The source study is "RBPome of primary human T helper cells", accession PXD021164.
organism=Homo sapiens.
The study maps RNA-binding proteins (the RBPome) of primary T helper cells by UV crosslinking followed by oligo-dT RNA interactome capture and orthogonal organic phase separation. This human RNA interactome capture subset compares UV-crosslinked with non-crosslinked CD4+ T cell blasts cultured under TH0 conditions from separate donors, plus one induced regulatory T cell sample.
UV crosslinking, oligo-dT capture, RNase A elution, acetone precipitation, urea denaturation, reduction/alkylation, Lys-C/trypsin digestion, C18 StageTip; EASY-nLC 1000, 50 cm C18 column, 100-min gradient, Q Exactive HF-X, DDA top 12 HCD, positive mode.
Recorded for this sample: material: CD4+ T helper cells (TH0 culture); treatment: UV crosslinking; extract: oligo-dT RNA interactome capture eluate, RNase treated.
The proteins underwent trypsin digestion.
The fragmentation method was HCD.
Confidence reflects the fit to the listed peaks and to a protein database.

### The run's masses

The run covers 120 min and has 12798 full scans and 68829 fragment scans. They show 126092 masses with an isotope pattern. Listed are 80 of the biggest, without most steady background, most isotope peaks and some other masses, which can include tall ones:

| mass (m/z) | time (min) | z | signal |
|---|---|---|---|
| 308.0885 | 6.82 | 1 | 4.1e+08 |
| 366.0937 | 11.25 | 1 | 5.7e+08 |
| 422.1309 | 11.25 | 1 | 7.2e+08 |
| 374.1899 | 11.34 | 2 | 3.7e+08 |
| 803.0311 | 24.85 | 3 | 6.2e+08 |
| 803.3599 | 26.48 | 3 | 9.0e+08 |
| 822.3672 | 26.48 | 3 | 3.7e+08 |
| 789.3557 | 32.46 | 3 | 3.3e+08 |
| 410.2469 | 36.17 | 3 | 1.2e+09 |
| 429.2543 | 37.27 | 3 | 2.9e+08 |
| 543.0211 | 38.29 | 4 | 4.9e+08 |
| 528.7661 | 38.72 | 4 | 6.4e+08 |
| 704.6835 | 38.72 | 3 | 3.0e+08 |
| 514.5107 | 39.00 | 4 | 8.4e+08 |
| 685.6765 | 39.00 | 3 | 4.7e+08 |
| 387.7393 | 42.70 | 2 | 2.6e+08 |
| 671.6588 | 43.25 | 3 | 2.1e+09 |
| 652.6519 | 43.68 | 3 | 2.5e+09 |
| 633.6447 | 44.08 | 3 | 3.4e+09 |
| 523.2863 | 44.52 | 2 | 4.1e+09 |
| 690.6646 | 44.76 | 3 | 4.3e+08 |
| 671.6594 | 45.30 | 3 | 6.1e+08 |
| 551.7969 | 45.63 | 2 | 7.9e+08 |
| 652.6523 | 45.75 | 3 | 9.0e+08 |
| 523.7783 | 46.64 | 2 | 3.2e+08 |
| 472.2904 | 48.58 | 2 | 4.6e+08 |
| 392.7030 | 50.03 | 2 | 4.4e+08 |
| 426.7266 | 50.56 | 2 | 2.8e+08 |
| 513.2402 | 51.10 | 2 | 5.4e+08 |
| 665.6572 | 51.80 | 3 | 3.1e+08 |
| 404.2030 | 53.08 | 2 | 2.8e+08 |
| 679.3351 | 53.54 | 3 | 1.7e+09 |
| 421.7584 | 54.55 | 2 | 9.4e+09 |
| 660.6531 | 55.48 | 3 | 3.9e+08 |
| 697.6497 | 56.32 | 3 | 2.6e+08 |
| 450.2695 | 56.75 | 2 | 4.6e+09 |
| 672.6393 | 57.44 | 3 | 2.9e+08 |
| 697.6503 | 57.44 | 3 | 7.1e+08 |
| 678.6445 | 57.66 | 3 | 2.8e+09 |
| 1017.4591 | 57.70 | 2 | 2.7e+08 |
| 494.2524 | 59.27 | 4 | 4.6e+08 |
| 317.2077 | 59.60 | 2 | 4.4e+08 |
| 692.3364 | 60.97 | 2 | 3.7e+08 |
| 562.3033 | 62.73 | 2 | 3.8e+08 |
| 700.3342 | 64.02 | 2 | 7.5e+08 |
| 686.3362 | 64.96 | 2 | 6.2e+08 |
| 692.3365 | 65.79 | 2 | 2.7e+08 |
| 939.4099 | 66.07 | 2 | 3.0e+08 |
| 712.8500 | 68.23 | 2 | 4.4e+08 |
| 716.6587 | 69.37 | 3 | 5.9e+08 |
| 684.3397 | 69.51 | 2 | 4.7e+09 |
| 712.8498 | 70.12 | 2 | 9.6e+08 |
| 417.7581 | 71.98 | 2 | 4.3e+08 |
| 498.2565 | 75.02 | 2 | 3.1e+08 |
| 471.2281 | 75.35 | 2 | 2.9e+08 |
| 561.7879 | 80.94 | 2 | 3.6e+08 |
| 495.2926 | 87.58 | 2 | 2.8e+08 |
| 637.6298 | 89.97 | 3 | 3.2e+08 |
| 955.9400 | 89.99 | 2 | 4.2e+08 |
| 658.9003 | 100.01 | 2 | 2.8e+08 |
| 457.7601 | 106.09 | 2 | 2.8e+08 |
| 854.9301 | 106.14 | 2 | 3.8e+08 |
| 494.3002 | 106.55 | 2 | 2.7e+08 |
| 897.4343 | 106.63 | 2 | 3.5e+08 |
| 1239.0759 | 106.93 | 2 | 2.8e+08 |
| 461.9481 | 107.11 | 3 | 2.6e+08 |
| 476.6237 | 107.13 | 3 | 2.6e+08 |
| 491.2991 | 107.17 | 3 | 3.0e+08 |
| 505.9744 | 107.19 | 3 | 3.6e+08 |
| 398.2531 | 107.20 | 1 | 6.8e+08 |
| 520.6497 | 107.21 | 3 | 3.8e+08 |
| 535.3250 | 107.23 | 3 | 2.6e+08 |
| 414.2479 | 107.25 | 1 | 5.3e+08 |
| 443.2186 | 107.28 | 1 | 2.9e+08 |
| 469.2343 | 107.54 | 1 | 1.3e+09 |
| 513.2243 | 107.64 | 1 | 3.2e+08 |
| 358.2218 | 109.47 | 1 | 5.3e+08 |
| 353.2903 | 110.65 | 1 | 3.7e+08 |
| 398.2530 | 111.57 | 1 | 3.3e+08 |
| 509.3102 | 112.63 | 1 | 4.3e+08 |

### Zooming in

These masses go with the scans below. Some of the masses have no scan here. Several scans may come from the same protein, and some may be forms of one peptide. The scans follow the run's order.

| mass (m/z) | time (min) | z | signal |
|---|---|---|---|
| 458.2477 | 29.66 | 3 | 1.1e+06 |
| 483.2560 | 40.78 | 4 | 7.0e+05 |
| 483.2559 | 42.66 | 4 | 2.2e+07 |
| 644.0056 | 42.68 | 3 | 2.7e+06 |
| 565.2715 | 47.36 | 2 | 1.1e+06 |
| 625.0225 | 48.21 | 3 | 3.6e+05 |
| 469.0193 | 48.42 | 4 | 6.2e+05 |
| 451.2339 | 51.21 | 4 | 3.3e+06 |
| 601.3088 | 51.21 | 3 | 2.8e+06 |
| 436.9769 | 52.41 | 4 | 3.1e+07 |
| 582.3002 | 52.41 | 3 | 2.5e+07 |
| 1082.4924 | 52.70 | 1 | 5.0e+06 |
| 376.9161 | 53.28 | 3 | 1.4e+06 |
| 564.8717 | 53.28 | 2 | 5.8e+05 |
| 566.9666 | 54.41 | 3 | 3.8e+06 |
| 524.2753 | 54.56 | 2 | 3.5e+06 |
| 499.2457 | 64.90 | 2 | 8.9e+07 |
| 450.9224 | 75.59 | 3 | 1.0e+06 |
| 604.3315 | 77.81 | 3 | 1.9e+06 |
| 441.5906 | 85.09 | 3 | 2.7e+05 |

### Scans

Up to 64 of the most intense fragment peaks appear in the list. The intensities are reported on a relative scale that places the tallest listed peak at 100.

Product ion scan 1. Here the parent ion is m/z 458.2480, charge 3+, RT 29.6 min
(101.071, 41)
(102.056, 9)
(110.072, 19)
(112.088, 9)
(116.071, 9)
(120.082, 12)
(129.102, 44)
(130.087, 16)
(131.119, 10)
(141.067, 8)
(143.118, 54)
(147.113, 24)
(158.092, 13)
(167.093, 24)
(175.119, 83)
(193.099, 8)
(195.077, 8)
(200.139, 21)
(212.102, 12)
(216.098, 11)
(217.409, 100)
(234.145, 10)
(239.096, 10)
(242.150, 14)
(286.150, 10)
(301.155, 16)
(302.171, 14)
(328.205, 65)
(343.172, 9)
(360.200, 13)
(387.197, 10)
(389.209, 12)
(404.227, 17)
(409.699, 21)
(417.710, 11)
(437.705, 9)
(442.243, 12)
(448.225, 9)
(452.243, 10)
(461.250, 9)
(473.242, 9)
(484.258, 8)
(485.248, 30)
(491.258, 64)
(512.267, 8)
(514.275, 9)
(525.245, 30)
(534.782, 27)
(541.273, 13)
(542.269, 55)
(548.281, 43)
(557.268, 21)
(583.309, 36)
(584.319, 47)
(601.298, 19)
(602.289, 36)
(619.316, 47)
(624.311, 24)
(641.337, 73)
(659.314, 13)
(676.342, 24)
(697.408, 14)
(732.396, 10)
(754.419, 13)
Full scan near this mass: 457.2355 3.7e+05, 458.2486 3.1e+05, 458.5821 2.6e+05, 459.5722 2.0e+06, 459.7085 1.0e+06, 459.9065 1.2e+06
Labelled peaks: 175.119 [y1 +R] | 404.227 [y3 +TQ] | 491.258 [y4 +S] | 619.316 [y5 +Q] | 732.396 [y6 +L] | 542.269 [b4] | 641.337 [b5 +V] | 754.419 [b6 +L] | 158.092 [y1-NH3] | 286.150 [y2-NH3] | 387.197 [y3-NH3] | 602.289 [y5-NH3] | 301.155 [y5-H2O++] | 525.245 [b4-NH3] | 624.311 [b5-NH3] | 101.071 [a1] | 514.275 [a4] | 452.243 [p-H2O+++] | 216.098 [internal QS] | 242.150 [internal LQ] | 112.088 [immonium R-NH3]
Candidate: QRAE[Carbamidomethyl]VLQSTQR, 0.50 / [Carbamidomethyl]-QRAEVLQSTQR, 0.20
The site of the modification is ambiguous.

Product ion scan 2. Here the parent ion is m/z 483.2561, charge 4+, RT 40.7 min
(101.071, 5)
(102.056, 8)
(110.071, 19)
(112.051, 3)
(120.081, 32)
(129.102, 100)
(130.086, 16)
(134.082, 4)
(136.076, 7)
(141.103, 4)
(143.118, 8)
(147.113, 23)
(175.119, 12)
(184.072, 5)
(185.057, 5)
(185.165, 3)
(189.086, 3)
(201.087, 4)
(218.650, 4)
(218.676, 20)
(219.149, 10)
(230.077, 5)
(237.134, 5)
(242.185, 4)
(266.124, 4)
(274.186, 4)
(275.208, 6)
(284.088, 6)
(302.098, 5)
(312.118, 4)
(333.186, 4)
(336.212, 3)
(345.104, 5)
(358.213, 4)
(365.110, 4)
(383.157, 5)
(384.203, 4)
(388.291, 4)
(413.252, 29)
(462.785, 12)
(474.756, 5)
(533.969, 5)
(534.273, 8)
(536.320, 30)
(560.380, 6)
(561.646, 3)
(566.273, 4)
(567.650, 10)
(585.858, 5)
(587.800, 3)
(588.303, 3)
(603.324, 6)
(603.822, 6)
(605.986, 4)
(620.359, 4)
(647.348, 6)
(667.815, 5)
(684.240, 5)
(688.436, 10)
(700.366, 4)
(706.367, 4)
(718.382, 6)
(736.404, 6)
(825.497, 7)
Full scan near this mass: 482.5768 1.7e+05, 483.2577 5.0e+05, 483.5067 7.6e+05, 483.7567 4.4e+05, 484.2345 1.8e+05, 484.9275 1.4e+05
Labelled peaks: 147.113 [y1 +K] | 275.208 [y2 +K] | 388.291 [y3 +I] | 560.380 [y5 +TA] | 688.436 [y6 +Q] | 825.497 [y7 +H] | 413.252 [y7++] | 462.785 [y8++ +V] | 536.320 [y9++ +F] | 585.858 [y10++ +V] | 736.404 [y12++ +E[Carbamidomethyl]D] | 533.969 [y13+++ +K] | 567.650 [y14+++ +T] | 605.986 [y15+++ +D] | 230.077 [b2 +ND] | 129.102 [y1-H2O] | 130.086 [y1-NH3] | 336.212 [y6-NH3++] | 237.134 [internal VH] | 242.185 [internal IK] | 266.124 [internal HQ] | 284.088 [internal E[Carbamidomethyl]D-H2O] | 302.098 [internal E[Carbamidomethyl]D] | 384.203 [internal FVH] | 101.071 [immonium Q] | 110.071 [immonium H] | 120.081 [immonium F]
Candidate: NDTKE[Carbamidomethyl]DVFVHQTAIKK, 0.35 / NDTKED[Carbamidomethyl]VFVHQTAIKK, 0.30
The site of the modification is ambiguous.

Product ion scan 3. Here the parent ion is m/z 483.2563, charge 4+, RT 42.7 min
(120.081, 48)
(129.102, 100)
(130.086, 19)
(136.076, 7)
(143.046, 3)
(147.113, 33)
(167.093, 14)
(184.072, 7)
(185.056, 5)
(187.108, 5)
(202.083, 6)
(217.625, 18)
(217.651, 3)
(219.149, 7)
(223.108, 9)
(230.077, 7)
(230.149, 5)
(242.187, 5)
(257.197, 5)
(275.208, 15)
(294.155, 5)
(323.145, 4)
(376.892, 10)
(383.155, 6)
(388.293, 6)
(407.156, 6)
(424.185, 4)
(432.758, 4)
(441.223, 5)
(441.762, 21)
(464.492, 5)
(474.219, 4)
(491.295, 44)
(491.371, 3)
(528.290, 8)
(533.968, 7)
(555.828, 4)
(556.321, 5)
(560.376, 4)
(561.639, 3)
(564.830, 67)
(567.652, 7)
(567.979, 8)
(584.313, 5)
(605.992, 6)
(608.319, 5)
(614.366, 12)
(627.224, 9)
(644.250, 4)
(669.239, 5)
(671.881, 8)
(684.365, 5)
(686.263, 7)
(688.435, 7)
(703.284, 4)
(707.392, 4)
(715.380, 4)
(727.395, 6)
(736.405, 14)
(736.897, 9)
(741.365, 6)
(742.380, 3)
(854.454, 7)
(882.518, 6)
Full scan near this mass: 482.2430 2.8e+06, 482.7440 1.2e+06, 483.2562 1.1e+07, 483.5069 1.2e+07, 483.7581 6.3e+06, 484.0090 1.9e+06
Labelled peaks: 147.113 [y1 +K] | 275.208 [y2 +K] | 388.293 [y3 +I] | 560.376 [y5 +TA] | 688.435 [y6 +Q] | 230.149 [y6+++] | 882.518 [y7 +H[Carbamidomethyl]] | 441.762 [y7++] | 491.295 [y8++ +V] | 564.830 [y9++ +F] | 376.892 [y9+++] | 614.366 [y10++ +V] | 671.881 [y11++ +D] | 736.405 [y12++ +E] | 533.968 [y13+++ +K] | 567.652 [y14+++ +T] | 605.992 [y15+++ +D] | 230.077 [b2 +ND] | 703.284 [b6] | 129.102 [y1-H2O] | 130.086 [y1-NH3] | 257.197 [y2-H2O] | 432.758 [y7-H2O++] | 555.828 [y9-H2O++] | 556.321 [y9-NH3++] | 727.395 [y12-H2O++] | 686.263 [b6-NH3] | 202.083 [a2] | 242.187 [internal IK] | 294.155 [internal VH[Carbamidomethyl]] | 323.145 [internal H[Carbamidomethyl]Q] | 441.223 [internal FVH[Carbamidomethyl]] | 474.219 [internal DTKE] | 120.081 [immonium F]
Candidate: NDTKEDVFVH[Carbamidomethyl]QTAIKK, 0.90

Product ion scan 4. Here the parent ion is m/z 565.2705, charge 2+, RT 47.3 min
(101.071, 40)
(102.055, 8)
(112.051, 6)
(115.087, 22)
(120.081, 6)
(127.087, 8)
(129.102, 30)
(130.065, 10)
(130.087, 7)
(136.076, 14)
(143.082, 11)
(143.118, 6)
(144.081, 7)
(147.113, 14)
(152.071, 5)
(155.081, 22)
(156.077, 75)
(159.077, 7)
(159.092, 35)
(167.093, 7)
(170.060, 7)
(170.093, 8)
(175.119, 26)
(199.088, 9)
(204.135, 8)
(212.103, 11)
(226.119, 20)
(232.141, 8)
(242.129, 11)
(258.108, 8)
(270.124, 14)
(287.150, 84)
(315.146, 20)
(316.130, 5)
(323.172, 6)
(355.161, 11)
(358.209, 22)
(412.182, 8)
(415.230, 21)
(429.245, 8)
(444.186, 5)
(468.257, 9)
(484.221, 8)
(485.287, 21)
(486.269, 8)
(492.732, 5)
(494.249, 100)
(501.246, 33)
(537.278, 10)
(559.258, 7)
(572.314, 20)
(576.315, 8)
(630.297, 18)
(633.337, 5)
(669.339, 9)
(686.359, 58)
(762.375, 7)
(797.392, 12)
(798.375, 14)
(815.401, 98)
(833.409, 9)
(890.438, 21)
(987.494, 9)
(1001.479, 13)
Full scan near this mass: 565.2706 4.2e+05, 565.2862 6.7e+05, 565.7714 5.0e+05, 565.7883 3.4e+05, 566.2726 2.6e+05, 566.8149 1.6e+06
Labelled peaks: 175.119 [y1 +R] | 485.287 [y4 +PNV] | 572.314 [y5 +S] | 686.359 [y6 +N] | 815.401 [y7 +E] | 1001.479 [y8 +W] | 501.246 [y8++] | 315.146 [b2 +[Carbamidomethyl]-AW] | 444.186 [b3 +E] | 468.257 [y4-NH3] | 669.339 [y6-NH3] | 797.392 [y7-H2O] | 798.375 [y7-NH3] | 492.732 [y8-NH3++] | 101.071 [a1] | 287.150 [a2] | 212.103 [internal PN] | 316.130 [internal WE] | 102.055 [immonium E] | 159.092 [immonium W]
Candidate: [Carbamidomethyl]-AWENSPNVR, 0.80

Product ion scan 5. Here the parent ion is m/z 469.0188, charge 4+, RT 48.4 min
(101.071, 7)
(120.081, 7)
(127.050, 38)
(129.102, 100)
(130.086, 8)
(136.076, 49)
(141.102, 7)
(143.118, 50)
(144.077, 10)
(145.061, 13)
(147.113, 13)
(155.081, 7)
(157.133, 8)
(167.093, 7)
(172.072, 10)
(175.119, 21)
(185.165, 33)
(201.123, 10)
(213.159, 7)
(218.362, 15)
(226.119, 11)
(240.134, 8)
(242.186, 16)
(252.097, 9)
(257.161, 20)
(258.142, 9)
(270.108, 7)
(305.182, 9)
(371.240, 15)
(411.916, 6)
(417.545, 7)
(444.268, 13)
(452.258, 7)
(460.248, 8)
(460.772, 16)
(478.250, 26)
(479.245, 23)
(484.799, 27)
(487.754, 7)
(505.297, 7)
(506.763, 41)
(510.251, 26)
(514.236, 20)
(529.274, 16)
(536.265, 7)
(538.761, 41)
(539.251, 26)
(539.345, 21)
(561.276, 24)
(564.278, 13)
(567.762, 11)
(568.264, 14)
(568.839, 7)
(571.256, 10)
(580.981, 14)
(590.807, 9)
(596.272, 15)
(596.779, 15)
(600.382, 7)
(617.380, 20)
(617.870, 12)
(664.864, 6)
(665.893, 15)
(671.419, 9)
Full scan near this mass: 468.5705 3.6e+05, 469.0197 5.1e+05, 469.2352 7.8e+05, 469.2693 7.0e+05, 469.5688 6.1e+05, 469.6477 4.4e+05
Labelled peaks: 175.119 [y1 +R] | 371.240 [y3 +PV] | 600.382 [y5 +TK] | 671.419 [y6 +A] | 484.799 [y9++ +PSI] | 568.839 [y11++ +PA] | 411.916 [y12+++ +P] | 665.893 [y13++ +P] | 444.268 [y13+++] | 257.161 [y2-NH3] | 129.102 [a1] | 258.142 [a2]
Candidate: [Carbamidomethyl]-VEEKPPPAPSIATKPVR, 0.35 / VE[Carbamidomethyl]EKPPPAPSIATKPVR, 0.15 / VEE[Carbamidomethyl]KPPPAPSIATKPVR, 0.15
The site of the modification is ambiguous.

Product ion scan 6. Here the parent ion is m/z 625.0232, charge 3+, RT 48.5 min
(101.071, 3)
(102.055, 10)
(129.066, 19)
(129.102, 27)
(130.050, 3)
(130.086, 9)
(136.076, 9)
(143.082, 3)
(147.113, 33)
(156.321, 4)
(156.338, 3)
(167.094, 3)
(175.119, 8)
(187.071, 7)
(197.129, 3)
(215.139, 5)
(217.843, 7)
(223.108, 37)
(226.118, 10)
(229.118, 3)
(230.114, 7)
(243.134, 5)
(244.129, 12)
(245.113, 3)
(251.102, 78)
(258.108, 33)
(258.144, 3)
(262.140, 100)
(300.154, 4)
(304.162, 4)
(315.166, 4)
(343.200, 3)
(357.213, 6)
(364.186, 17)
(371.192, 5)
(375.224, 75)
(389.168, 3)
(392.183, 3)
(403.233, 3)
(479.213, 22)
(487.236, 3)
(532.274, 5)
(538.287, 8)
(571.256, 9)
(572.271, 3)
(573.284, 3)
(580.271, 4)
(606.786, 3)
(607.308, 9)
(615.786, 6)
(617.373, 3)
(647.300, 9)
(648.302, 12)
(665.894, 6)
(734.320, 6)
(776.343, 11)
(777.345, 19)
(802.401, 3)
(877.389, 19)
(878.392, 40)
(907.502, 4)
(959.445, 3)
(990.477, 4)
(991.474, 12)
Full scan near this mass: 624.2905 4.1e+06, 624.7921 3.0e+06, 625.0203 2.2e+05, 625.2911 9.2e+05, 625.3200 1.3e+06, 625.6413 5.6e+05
Labelled peaks: 175.119 [y1 +R] | 617.373 [y12++] | 665.894 [y13++ +P] | 229.118 [b2 +VE] | 102.055 [immonium E]
Candidate: VEE[Carbamidomethyl]KPPPAPSIATKPVR, 0.25

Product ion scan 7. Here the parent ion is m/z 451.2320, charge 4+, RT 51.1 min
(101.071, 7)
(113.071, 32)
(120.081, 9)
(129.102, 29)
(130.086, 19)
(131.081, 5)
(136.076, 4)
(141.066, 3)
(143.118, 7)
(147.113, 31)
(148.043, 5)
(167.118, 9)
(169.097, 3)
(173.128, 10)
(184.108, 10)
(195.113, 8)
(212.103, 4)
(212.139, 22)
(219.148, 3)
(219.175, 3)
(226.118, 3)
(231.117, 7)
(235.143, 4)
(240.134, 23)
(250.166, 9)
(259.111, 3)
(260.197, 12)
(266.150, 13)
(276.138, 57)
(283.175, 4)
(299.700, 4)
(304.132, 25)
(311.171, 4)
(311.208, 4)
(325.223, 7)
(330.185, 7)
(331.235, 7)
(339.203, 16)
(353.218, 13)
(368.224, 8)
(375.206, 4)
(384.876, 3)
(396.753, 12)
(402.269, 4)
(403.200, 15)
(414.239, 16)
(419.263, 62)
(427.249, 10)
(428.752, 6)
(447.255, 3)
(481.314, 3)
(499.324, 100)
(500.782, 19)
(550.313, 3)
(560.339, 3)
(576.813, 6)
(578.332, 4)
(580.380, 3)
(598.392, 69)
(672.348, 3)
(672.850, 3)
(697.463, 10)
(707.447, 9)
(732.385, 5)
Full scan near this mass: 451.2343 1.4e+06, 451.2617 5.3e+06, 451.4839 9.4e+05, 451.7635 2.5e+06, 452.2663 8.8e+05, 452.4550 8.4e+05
Labelled peaks: 147.113 [y1 +K] | 260.197 [y2 +I] | 331.235 [y3 +A] | 560.339 [y5 +QT] | 427.249 [y7++ +VH[Carbamidomethyl]] | 500.782 [y8++ +F] | 550.313 [y9++ +V] | 672.348 [y11++ +ED] | 129.102 [y1-H2O] | 130.086 [y1-NH3] | 101.071 [immonium Q] | 120.081 [immonium F] | 672.850 [y11++ isotope]
Candidate: NDTKEDVFVH[Carbamidomethyl]QTAIK, 0.40

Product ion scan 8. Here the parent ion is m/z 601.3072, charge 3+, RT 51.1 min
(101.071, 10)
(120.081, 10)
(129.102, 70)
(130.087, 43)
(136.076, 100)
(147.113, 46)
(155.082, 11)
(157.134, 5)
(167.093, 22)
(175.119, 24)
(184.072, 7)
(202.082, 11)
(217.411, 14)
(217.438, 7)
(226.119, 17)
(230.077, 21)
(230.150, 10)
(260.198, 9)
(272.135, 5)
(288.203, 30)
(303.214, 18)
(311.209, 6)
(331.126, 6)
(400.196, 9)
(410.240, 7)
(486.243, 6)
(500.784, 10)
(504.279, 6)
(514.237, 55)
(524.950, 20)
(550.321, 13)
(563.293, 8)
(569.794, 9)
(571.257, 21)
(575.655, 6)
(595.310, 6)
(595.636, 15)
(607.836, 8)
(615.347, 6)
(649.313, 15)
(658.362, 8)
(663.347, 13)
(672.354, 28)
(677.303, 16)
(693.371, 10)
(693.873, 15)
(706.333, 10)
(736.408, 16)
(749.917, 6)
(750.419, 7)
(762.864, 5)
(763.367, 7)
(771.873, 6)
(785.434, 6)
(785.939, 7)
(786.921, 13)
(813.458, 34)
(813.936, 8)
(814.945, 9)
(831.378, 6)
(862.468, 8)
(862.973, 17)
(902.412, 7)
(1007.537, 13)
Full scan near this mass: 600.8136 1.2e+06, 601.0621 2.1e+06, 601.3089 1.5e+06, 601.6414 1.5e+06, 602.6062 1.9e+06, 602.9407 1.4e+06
Relative to scan 3, the neutral mass is about 128.10 Da lighter. Shared peaks include that scan's b2 and y1. Shifted by that mass, divided by the ion's charge: that scan's y3 to 260.198 (y2 here), y9++ to 500.784 (y8++ here), y10++ to 550.321 (y9++ here), y11++ to 607.836 (y10++ here), y12++ to 672.354 (y11++ here).
Labelled peaks: 147.113 [y1 +K] | 260.198 [y2 +I] | 500.784 [y8++] | 550.321 [y9++ +V] | 607.836 [y10++ +D] | 672.354 [y11++ +E] | 736.408 [y12++ +K] | 786.921 [y13++ +T] | 524.950 [y13+++] | 563.293 [y14+++ +D] | 230.077 [b2 +ND] | 331.126 [b3 +T] | 771.873 [b13++] | 129.102 [y1-H2O] | 130.087 [y1-NH3] | 663.347 [y11-H2O++] | 677.303 [b11-NH3++] | 762.864 [b13-H2O++] | 202.082 [a2] | 595.310 [p-H2O+++] | 595.636 [p-NH3+++] | 101.071 [immonium Q] | 120.081 [immonium F] | 763.367 [b13-H2O++ isotope]
Candidate: NDTKEDVFVH[Carbamidomethyl]QTAIK, 0.65

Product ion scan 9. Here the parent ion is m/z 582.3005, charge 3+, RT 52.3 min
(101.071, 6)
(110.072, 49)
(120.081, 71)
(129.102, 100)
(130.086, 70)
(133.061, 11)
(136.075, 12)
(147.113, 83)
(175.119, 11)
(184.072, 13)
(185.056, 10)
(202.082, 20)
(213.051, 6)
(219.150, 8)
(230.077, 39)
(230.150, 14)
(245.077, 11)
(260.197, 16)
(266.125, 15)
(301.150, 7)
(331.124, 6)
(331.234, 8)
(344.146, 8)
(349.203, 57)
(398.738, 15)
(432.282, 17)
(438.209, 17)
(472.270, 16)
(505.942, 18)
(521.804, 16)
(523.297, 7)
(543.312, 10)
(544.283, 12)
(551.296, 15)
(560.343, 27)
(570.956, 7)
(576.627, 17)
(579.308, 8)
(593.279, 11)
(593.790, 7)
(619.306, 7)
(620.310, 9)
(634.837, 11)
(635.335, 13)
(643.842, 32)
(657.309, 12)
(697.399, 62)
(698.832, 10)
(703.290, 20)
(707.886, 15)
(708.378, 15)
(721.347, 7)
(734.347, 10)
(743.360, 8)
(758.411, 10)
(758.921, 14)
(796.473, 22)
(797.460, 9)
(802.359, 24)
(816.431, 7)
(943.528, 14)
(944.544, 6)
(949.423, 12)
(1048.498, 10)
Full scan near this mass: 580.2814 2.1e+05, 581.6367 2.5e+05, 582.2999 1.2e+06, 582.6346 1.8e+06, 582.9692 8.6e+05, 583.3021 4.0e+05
Compared with scan 3, the neutral mass is about 185.12 Da lighter. Recurring here: that scan's b2, b6 and y1. Moved by the same mass, divided by the ion's charge: scan 3's y7 to 697.399 (y6 here), y7++ to 349.203 (y6++ here), y8++ to 398.738 (y7++ here), y9++ to 472.270 (y8++ here), y10++ to 521.804 (y9++ here).
Labelled peaks: 147.113 [y1 +K] | 260.197 [y2 +I] | 331.234 [y3 +A] | 432.282 [y4 +T] | 560.343 [y5 +Q] | 697.399 [y6 +H] | 349.203 [y6++] | 796.473 [y7 +V] | 398.738 [y7++] | 943.528 [y8 +F] | 472.270 [y8++] | 521.804 [y9++ +V] | 643.842 [y11++ +ED] | 707.886 [y12++ +K] | 758.411 [y13++ +T] | 505.942 [y13+++] | 544.283 [y14+++ +D] | 230.077 [b2 +ND] | 331.124 [b3 +T] | 703.290 [b6 +KED] | 802.359 [b7 +V] | 949.423 [b8 +F] | 1048.498 [b9 +V] | 593.279 [b10++ +H] | 657.309 [b11++ +Q] | 743.360 [b13++ +TA] | 129.102 [y1-H2O] | 130.086 [y1-NH3] | 543.312 [y5-NH3] | 634.837 [y11-H2O++] | 635.335 [y11-NH3++] | 213.051 [b2-NH3] | 698.832 [b12-H2O++] | 734.347 [b13-H2O++] | 202.082 [a2] | 576.627 [p-NH3+++] | 230.150 [internal TK] | 245.077 [internal ED] | 266.125 [internal HQ] | 301.150 [internal QTA] | 344.146 [internal EDV] | 438.209 [internal HQTA] | 101.071 [immonium Q] | 110.072 [immonium H] | 120.081 [immonium F]
Candidate: NDTKEDVFVHQTAIK, 0.99

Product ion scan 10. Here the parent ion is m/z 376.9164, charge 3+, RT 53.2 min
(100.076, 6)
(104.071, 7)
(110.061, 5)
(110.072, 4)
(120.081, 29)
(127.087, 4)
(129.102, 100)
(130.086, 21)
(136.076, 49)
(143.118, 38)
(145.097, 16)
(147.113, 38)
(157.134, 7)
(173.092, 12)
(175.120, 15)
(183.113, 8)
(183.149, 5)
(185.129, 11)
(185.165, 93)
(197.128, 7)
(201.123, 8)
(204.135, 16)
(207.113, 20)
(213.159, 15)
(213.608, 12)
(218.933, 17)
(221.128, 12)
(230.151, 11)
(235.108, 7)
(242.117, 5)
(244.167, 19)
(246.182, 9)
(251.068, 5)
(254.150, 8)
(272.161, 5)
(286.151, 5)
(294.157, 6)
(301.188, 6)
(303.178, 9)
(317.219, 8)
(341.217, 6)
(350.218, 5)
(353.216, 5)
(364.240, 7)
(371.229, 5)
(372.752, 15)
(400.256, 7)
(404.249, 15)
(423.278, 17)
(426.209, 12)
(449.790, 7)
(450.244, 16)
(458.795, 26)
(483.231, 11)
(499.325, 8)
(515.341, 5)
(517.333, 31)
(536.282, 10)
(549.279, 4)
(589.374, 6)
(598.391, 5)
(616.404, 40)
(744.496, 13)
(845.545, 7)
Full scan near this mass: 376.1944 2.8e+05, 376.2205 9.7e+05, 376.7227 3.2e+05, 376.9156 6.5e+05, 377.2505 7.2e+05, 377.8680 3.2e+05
Labelled peaks: 147.113 [y1 +K] | 246.182 [y2 +V] | 404.249 [y4 +GT] | 517.333 [y5 +L] | 616.404 [y6 +V] | 744.496 [y7 +K] | 372.752 [y7++] | 845.545 [y8 +T] | 423.278 [y8++] | 458.795 [y9++ +A] | 515.341 [y10++ +I] | 213.159 [b2 +VI] | 129.102 [y1-H2O] | 130.086 [y1-NH3] | 499.325 [y5-H2O] | 598.391 [y6-H2O] | 364.240 [y7-NH3++] | 449.790 [y9-H2O++] | 185.165 [a2] | 254.150 [internal LGT-H2O] | 272.161 [internal LGT] | 301.188 [internal ATK] | 371.229 [internal VLGT] | 400.256 [internal ATKV]
Candidate: VIATKVLGTVK, 0.50 / VLATKVLGTVK, 0.50
I/L variants: identical fragment masses.

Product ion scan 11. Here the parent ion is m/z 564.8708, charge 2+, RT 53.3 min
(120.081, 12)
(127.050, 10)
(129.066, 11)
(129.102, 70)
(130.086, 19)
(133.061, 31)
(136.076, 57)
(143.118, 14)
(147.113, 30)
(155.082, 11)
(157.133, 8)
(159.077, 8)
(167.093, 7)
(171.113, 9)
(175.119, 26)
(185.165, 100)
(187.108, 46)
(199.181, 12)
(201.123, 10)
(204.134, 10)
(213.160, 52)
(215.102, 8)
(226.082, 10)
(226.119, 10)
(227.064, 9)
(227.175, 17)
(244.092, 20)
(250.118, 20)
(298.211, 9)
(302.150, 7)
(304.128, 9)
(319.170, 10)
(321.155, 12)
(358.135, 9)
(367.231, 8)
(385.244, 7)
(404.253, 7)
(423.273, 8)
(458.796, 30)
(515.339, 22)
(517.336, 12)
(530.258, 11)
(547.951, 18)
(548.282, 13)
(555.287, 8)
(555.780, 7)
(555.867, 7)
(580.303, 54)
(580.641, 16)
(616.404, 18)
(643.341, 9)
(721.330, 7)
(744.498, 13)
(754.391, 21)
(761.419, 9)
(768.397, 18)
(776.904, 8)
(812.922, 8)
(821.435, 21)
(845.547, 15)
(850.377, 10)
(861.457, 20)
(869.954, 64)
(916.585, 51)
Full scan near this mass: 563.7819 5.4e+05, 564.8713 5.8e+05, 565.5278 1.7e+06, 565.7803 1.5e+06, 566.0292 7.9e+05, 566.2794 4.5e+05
Labelled peaks: 147.113 [y1 +K] | 404.253 [y4 +GTV] | 517.336 [y5 +L] | 616.404 [y6 +V] | 744.498 [y7 +K] | 845.547 [y8 +T] | 423.273 [y8++] | 916.585 [y9 +A] | 458.796 [y9++] | 515.339 [y10++ +I] | 213.160 [b2 +VI] | 385.244 [b4 +AT] | 129.102 [y1-H2O] | 130.086 [y1-NH3] | 367.231 [b4-H2O] | 185.165 [a2] | 555.867 [p-H2O++]
Candidate: VIATKVLGTVK, 0.50 / VLATKVLGTVK, 0.50
I/L variants: identical fragment masses.

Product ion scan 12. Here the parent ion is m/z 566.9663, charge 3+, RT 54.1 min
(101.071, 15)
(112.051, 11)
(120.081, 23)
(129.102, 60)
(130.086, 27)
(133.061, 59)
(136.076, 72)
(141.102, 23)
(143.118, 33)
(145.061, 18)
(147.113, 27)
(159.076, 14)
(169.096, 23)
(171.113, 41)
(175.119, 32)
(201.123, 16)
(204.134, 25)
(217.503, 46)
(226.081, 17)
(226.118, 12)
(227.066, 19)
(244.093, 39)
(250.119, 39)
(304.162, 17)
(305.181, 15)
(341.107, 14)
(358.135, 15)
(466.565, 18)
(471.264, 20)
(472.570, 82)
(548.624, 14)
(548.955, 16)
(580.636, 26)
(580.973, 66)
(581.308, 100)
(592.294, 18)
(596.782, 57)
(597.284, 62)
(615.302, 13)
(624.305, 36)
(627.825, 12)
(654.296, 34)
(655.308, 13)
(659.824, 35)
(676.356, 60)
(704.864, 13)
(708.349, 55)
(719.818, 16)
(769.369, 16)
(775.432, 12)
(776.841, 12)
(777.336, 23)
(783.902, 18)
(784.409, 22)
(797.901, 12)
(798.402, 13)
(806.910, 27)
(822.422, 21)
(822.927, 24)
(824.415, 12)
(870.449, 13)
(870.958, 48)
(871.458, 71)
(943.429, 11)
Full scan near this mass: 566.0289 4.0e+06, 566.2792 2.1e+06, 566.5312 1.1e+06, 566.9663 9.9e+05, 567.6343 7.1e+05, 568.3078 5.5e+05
Labelled peaks: 147.113 [y1 +K] | 204.134 [y2 +G] | 305.181 [y3 +T] | 824.415 [y8] | 624.305 [y12++] | 659.824 [y13++ +A] | 708.349 [y14++ +P] | 472.570 [y14+++] | 171.113 [b2 +GL] | 129.102 [y1-H2O] | 130.086 [y1-NH3] | 615.302 [y12-H2O++] | 627.825 [y13-CH4SO++] | 143.118 [a2] | 101.071 [immonium Q]
Candidate: GLIPAGTQHSM[Oxidation]IATTGK, 0.99

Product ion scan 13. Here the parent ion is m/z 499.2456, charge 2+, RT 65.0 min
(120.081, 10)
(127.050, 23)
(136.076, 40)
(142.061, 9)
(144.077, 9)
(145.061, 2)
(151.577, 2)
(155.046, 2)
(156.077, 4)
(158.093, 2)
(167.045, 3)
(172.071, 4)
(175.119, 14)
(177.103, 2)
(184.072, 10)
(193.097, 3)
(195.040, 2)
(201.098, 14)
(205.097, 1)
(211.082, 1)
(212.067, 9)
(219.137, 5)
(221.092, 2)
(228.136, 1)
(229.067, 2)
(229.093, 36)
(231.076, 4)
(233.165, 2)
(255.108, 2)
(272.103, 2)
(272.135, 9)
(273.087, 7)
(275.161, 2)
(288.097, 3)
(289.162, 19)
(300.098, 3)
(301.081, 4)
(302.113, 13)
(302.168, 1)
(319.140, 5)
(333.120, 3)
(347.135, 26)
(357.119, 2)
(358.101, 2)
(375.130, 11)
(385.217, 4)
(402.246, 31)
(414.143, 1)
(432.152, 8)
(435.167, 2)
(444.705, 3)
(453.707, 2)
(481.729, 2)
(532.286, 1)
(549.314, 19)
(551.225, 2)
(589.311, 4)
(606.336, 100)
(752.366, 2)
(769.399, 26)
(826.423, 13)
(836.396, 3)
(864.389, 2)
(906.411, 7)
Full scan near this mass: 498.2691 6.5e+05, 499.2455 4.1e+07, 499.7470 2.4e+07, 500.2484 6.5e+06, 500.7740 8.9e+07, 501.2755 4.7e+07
Labelled peaks: 175.119 [y1 +R] | 289.162 [y2 +N] | 402.246 [y3 +I] | 549.314 [y4 +F] | 275.161 [y4++] | 606.336 [y5 +G] | 769.399 [y6 +Y] | 826.423 [y7 +G] | 172.071 [b1 +[Carbamidomethyl]-N] | 229.093 [b2 +G] | 158.093 [y1-NH3] | 272.135 [y2-NH3] | 385.217 [y3-NH3] | 532.286 [y4-NH3] | 589.311 [y5-NH3] | 752.366 [y6-NH3] | 211.082 [b2-H2O] | 212.067 [b2-NH3] | 375.130 [b3-NH3] | 432.152 [b4-NH3] | 144.077 [a1] | 201.098 [a2] | 177.103 [internal GF-CO] | 193.097 [internal GY-CO] | 205.097 [internal GF] | 221.092 [internal GY] | 228.136 [internal IN] | 120.081 [immonium F] | 136.076 [immonium Y]
Candidate: [Carbamidomethyl]-NGYGFINR, 0.75

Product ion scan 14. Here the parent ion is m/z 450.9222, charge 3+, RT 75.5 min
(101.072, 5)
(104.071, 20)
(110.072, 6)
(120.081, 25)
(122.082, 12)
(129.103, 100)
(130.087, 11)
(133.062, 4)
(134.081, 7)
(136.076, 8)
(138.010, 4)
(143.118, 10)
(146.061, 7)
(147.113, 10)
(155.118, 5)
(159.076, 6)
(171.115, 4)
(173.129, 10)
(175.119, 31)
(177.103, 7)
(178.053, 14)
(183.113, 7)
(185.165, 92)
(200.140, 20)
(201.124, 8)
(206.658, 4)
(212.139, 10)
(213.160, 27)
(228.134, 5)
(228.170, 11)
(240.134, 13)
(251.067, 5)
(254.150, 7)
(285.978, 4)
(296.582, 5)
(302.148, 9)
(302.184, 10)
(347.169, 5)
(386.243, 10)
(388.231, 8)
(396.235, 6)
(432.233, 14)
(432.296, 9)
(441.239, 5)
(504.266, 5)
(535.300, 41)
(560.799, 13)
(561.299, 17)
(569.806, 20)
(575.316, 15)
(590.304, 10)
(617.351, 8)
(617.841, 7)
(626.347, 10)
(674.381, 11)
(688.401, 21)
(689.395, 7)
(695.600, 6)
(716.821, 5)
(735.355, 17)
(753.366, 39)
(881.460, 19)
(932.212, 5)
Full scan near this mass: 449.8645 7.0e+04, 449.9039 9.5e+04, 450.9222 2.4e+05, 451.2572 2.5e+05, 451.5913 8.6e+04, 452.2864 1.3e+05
Labelled peaks: 175.119 [y1 +R] | 388.231 [y3 +NV] | 535.300 [y4 +F] | 753.366 [y5 +W[Dioxidation]] | 881.460 [y6 +K] | 441.239 [y6++] | 569.806 [y9++ +GTV] | 626.347 [y10++ +L] | 213.160 [b2 +VL] | 560.799 [y9-H2O++] | 561.299 [y9-NH3++] | 617.841 [y10-NH3++] | 185.165 [a2] | 159.076 [internal GT] | 173.129 [internal TV-CO] | 183.113 [internal TV-H2O] | 201.124 [internal TV] | 228.170 [internal VK] | 386.243 [internal GTVK] | 120.081 [immonium F]
Candidate: VLGTVKW[Dioxidation]FNVR, 0.90

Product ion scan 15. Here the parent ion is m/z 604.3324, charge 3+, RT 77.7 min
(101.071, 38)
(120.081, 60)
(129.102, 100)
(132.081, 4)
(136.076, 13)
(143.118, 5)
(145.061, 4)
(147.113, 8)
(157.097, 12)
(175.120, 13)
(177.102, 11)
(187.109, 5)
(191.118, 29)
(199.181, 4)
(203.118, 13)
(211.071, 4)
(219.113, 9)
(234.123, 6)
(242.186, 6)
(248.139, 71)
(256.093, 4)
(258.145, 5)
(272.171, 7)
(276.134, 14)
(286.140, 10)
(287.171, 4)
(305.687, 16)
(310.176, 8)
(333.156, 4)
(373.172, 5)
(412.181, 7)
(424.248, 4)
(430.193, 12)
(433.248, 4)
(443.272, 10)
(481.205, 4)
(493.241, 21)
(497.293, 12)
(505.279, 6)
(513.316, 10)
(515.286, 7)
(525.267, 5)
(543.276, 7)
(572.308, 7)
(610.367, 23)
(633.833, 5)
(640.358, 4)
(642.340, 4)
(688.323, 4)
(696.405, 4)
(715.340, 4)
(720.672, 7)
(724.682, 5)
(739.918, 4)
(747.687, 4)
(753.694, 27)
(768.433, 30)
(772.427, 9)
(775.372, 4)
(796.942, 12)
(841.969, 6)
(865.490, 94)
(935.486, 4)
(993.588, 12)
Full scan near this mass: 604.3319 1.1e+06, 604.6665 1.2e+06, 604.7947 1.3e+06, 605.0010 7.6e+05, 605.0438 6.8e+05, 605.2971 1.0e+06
Labelled peaks: 175.120 [y1 +R] | 513.316 [y5] | 610.367 [y6 +P] | 305.687 [y6++] | 768.433 [y8 +GT] | 865.490 [y9 +P] | 433.248 [y9++] | 993.588 [y10 +K] | 497.293 [y10++] | 696.405 [y14++] | 739.918 [y15++ +S] | 841.969 [y17++ +FG] | 276.134 [b2 +[Carbamidomethyl]-AF] | 333.156 [b3 +G] | 424.248 [y9-H2O++] | 101.071 [a1] | 248.139 [a2] | 145.061 [internal GS] | 242.186 [internal IK] | 258.145 [internal SGI] | 286.140 [internal GID] | 373.172 [internal SGID] | 120.081 [immonium F]
Candidate: [Carbamidomethyl]-AFGSGIDIKPGTPPIAGR, 0.25 / AFGSGID[Carbamidomethyl]IKPGTPPIAGR, 0.25
The site of the modification is ambiguous.

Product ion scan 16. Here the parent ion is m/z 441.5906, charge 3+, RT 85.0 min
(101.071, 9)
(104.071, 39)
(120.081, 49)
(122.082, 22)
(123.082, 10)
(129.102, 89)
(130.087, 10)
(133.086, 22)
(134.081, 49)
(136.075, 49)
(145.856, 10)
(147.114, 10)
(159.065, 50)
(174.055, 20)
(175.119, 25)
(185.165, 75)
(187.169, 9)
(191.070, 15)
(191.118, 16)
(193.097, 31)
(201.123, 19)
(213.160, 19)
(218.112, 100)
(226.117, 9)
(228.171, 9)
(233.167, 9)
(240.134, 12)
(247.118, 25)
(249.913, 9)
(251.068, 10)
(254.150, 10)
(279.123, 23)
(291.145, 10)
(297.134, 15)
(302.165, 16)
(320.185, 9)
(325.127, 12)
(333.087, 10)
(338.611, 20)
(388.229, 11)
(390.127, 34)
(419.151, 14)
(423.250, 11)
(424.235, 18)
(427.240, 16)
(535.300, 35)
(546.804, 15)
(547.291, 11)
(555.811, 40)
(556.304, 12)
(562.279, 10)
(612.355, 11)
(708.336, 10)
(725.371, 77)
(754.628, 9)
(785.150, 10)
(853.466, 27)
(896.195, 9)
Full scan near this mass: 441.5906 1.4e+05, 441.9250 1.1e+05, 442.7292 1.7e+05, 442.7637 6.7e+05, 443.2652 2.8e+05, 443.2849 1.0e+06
Relative to scan 14, the neutral mass is about 27.99 Da lighter. Recurring here: scan 14's b2, y1, y3 and y4. Shifted by that mass, divided by the ion's charge: scan 14's y5 to 725.371, y6 to 853.466, y6++ to 427.240, y9++ to 555.811, y10++ to 612.355.
Labelled peaks: 175.119 [y1 +R] | 388.229 [y3 +NV] | 535.300 [y4 +F] | 725.371 [y5 +W[Trp->Kynurenin]] | 853.466 [y6 +K] | 427.240 [y6++] | 555.811 [y9++ +GTV] | 612.355 [y10++ +L] | 213.160 [b2 +VL] | 708.336 [y5-NH3] | 546.804 [y9-H2O++] | 547.291 [y9-NH3++] | 185.165 [a2] | 120.081 [immonium F]
Candidate: VLGTVKW[Trp->Kynurenin]FNVR, 0.90

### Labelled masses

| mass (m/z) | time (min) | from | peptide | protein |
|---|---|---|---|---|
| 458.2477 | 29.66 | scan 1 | QRAE[Carbamidomethyl]VLQSTQR (only a guess) | PRRC2C, if the peptide is right |
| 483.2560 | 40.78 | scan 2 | NDTKE[Carbamidomethyl]DVFVHQTAIKK (only a guess) | YBX1 (or a close relative), if the peptide is right |
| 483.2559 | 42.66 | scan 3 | NDTKEDVFVH[Carbamidomethyl]QTAIKK | YBX1 (or a close relative) |
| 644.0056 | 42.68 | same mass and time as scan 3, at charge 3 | NDTKEDVFVH[Carbamidomethyl]QTAIKK | YBX1 (or a close relative) |
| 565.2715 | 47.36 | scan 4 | [Carbamidomethyl]-AWENSPNVR (uncertain) | PRRC2C, if the peptide is right |
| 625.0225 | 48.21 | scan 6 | VEE[Carbamidomethyl]KPPPAPSIATKPVR (only a guess) | PRRC2C, if the peptide is right |
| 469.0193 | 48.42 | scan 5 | [Carbamidomethyl]-VEEKPPPAPSIATKPVR (only a guess) | PRRC2C, if the peptide is right |
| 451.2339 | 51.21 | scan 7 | NDTKEDVFVH[Carbamidomethyl]QTAIK (only a guess) | YBX1 (or a close relative), if the peptide is right |
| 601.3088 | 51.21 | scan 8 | NDTKEDVFVH[Carbamidomethyl]QTAIK (uncertain) | YBX1 (or a close relative), if the peptide is right |
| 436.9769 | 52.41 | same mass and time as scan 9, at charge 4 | NDTKEDVFVHQTAIK | YBX1 (or a close relative) |
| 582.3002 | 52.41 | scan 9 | NDTKEDVFVHQTAIK | YBX1 (or a close relative) |
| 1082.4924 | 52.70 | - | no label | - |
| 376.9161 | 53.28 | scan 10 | VIATKVLGTVK (I or L uncertain) | YBX1 (or a close relative) |
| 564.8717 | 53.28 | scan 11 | VIATKVLGTVK (I or L uncertain) | YBX1 (or a close relative) |
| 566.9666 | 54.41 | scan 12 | GLIPAGTQHSM[Oxidation]IATTGK | PRRC2C |
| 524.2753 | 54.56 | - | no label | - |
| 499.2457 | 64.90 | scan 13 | [Carbamidomethyl]-NGYGFINR (uncertain) | YBX1 (or a close relative), if the peptide is right |
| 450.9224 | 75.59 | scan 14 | VLGTVKW[Dioxidation]FNVR | YBX1 (or a close relative) |
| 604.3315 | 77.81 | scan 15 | [Carbamidomethyl]-AFGSGIDIKPGTPPIAGR (only a guess) | PRRC2C, if the peptide is right |
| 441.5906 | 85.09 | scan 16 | VLGTVKW[Trp->Kynurenin]FNVR | YBX1 (or a close relative) |

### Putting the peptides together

- Scans 3, 9, 10, 11, 14 and 16: 4 peptides of Y-box-binding protein 1 (YBX1, P67809). These scans cover residues 54-69 and 78-93 of its 324 residues. Each could also come from a close relative. Scans 2, 7, 8 and 13 may belong here too.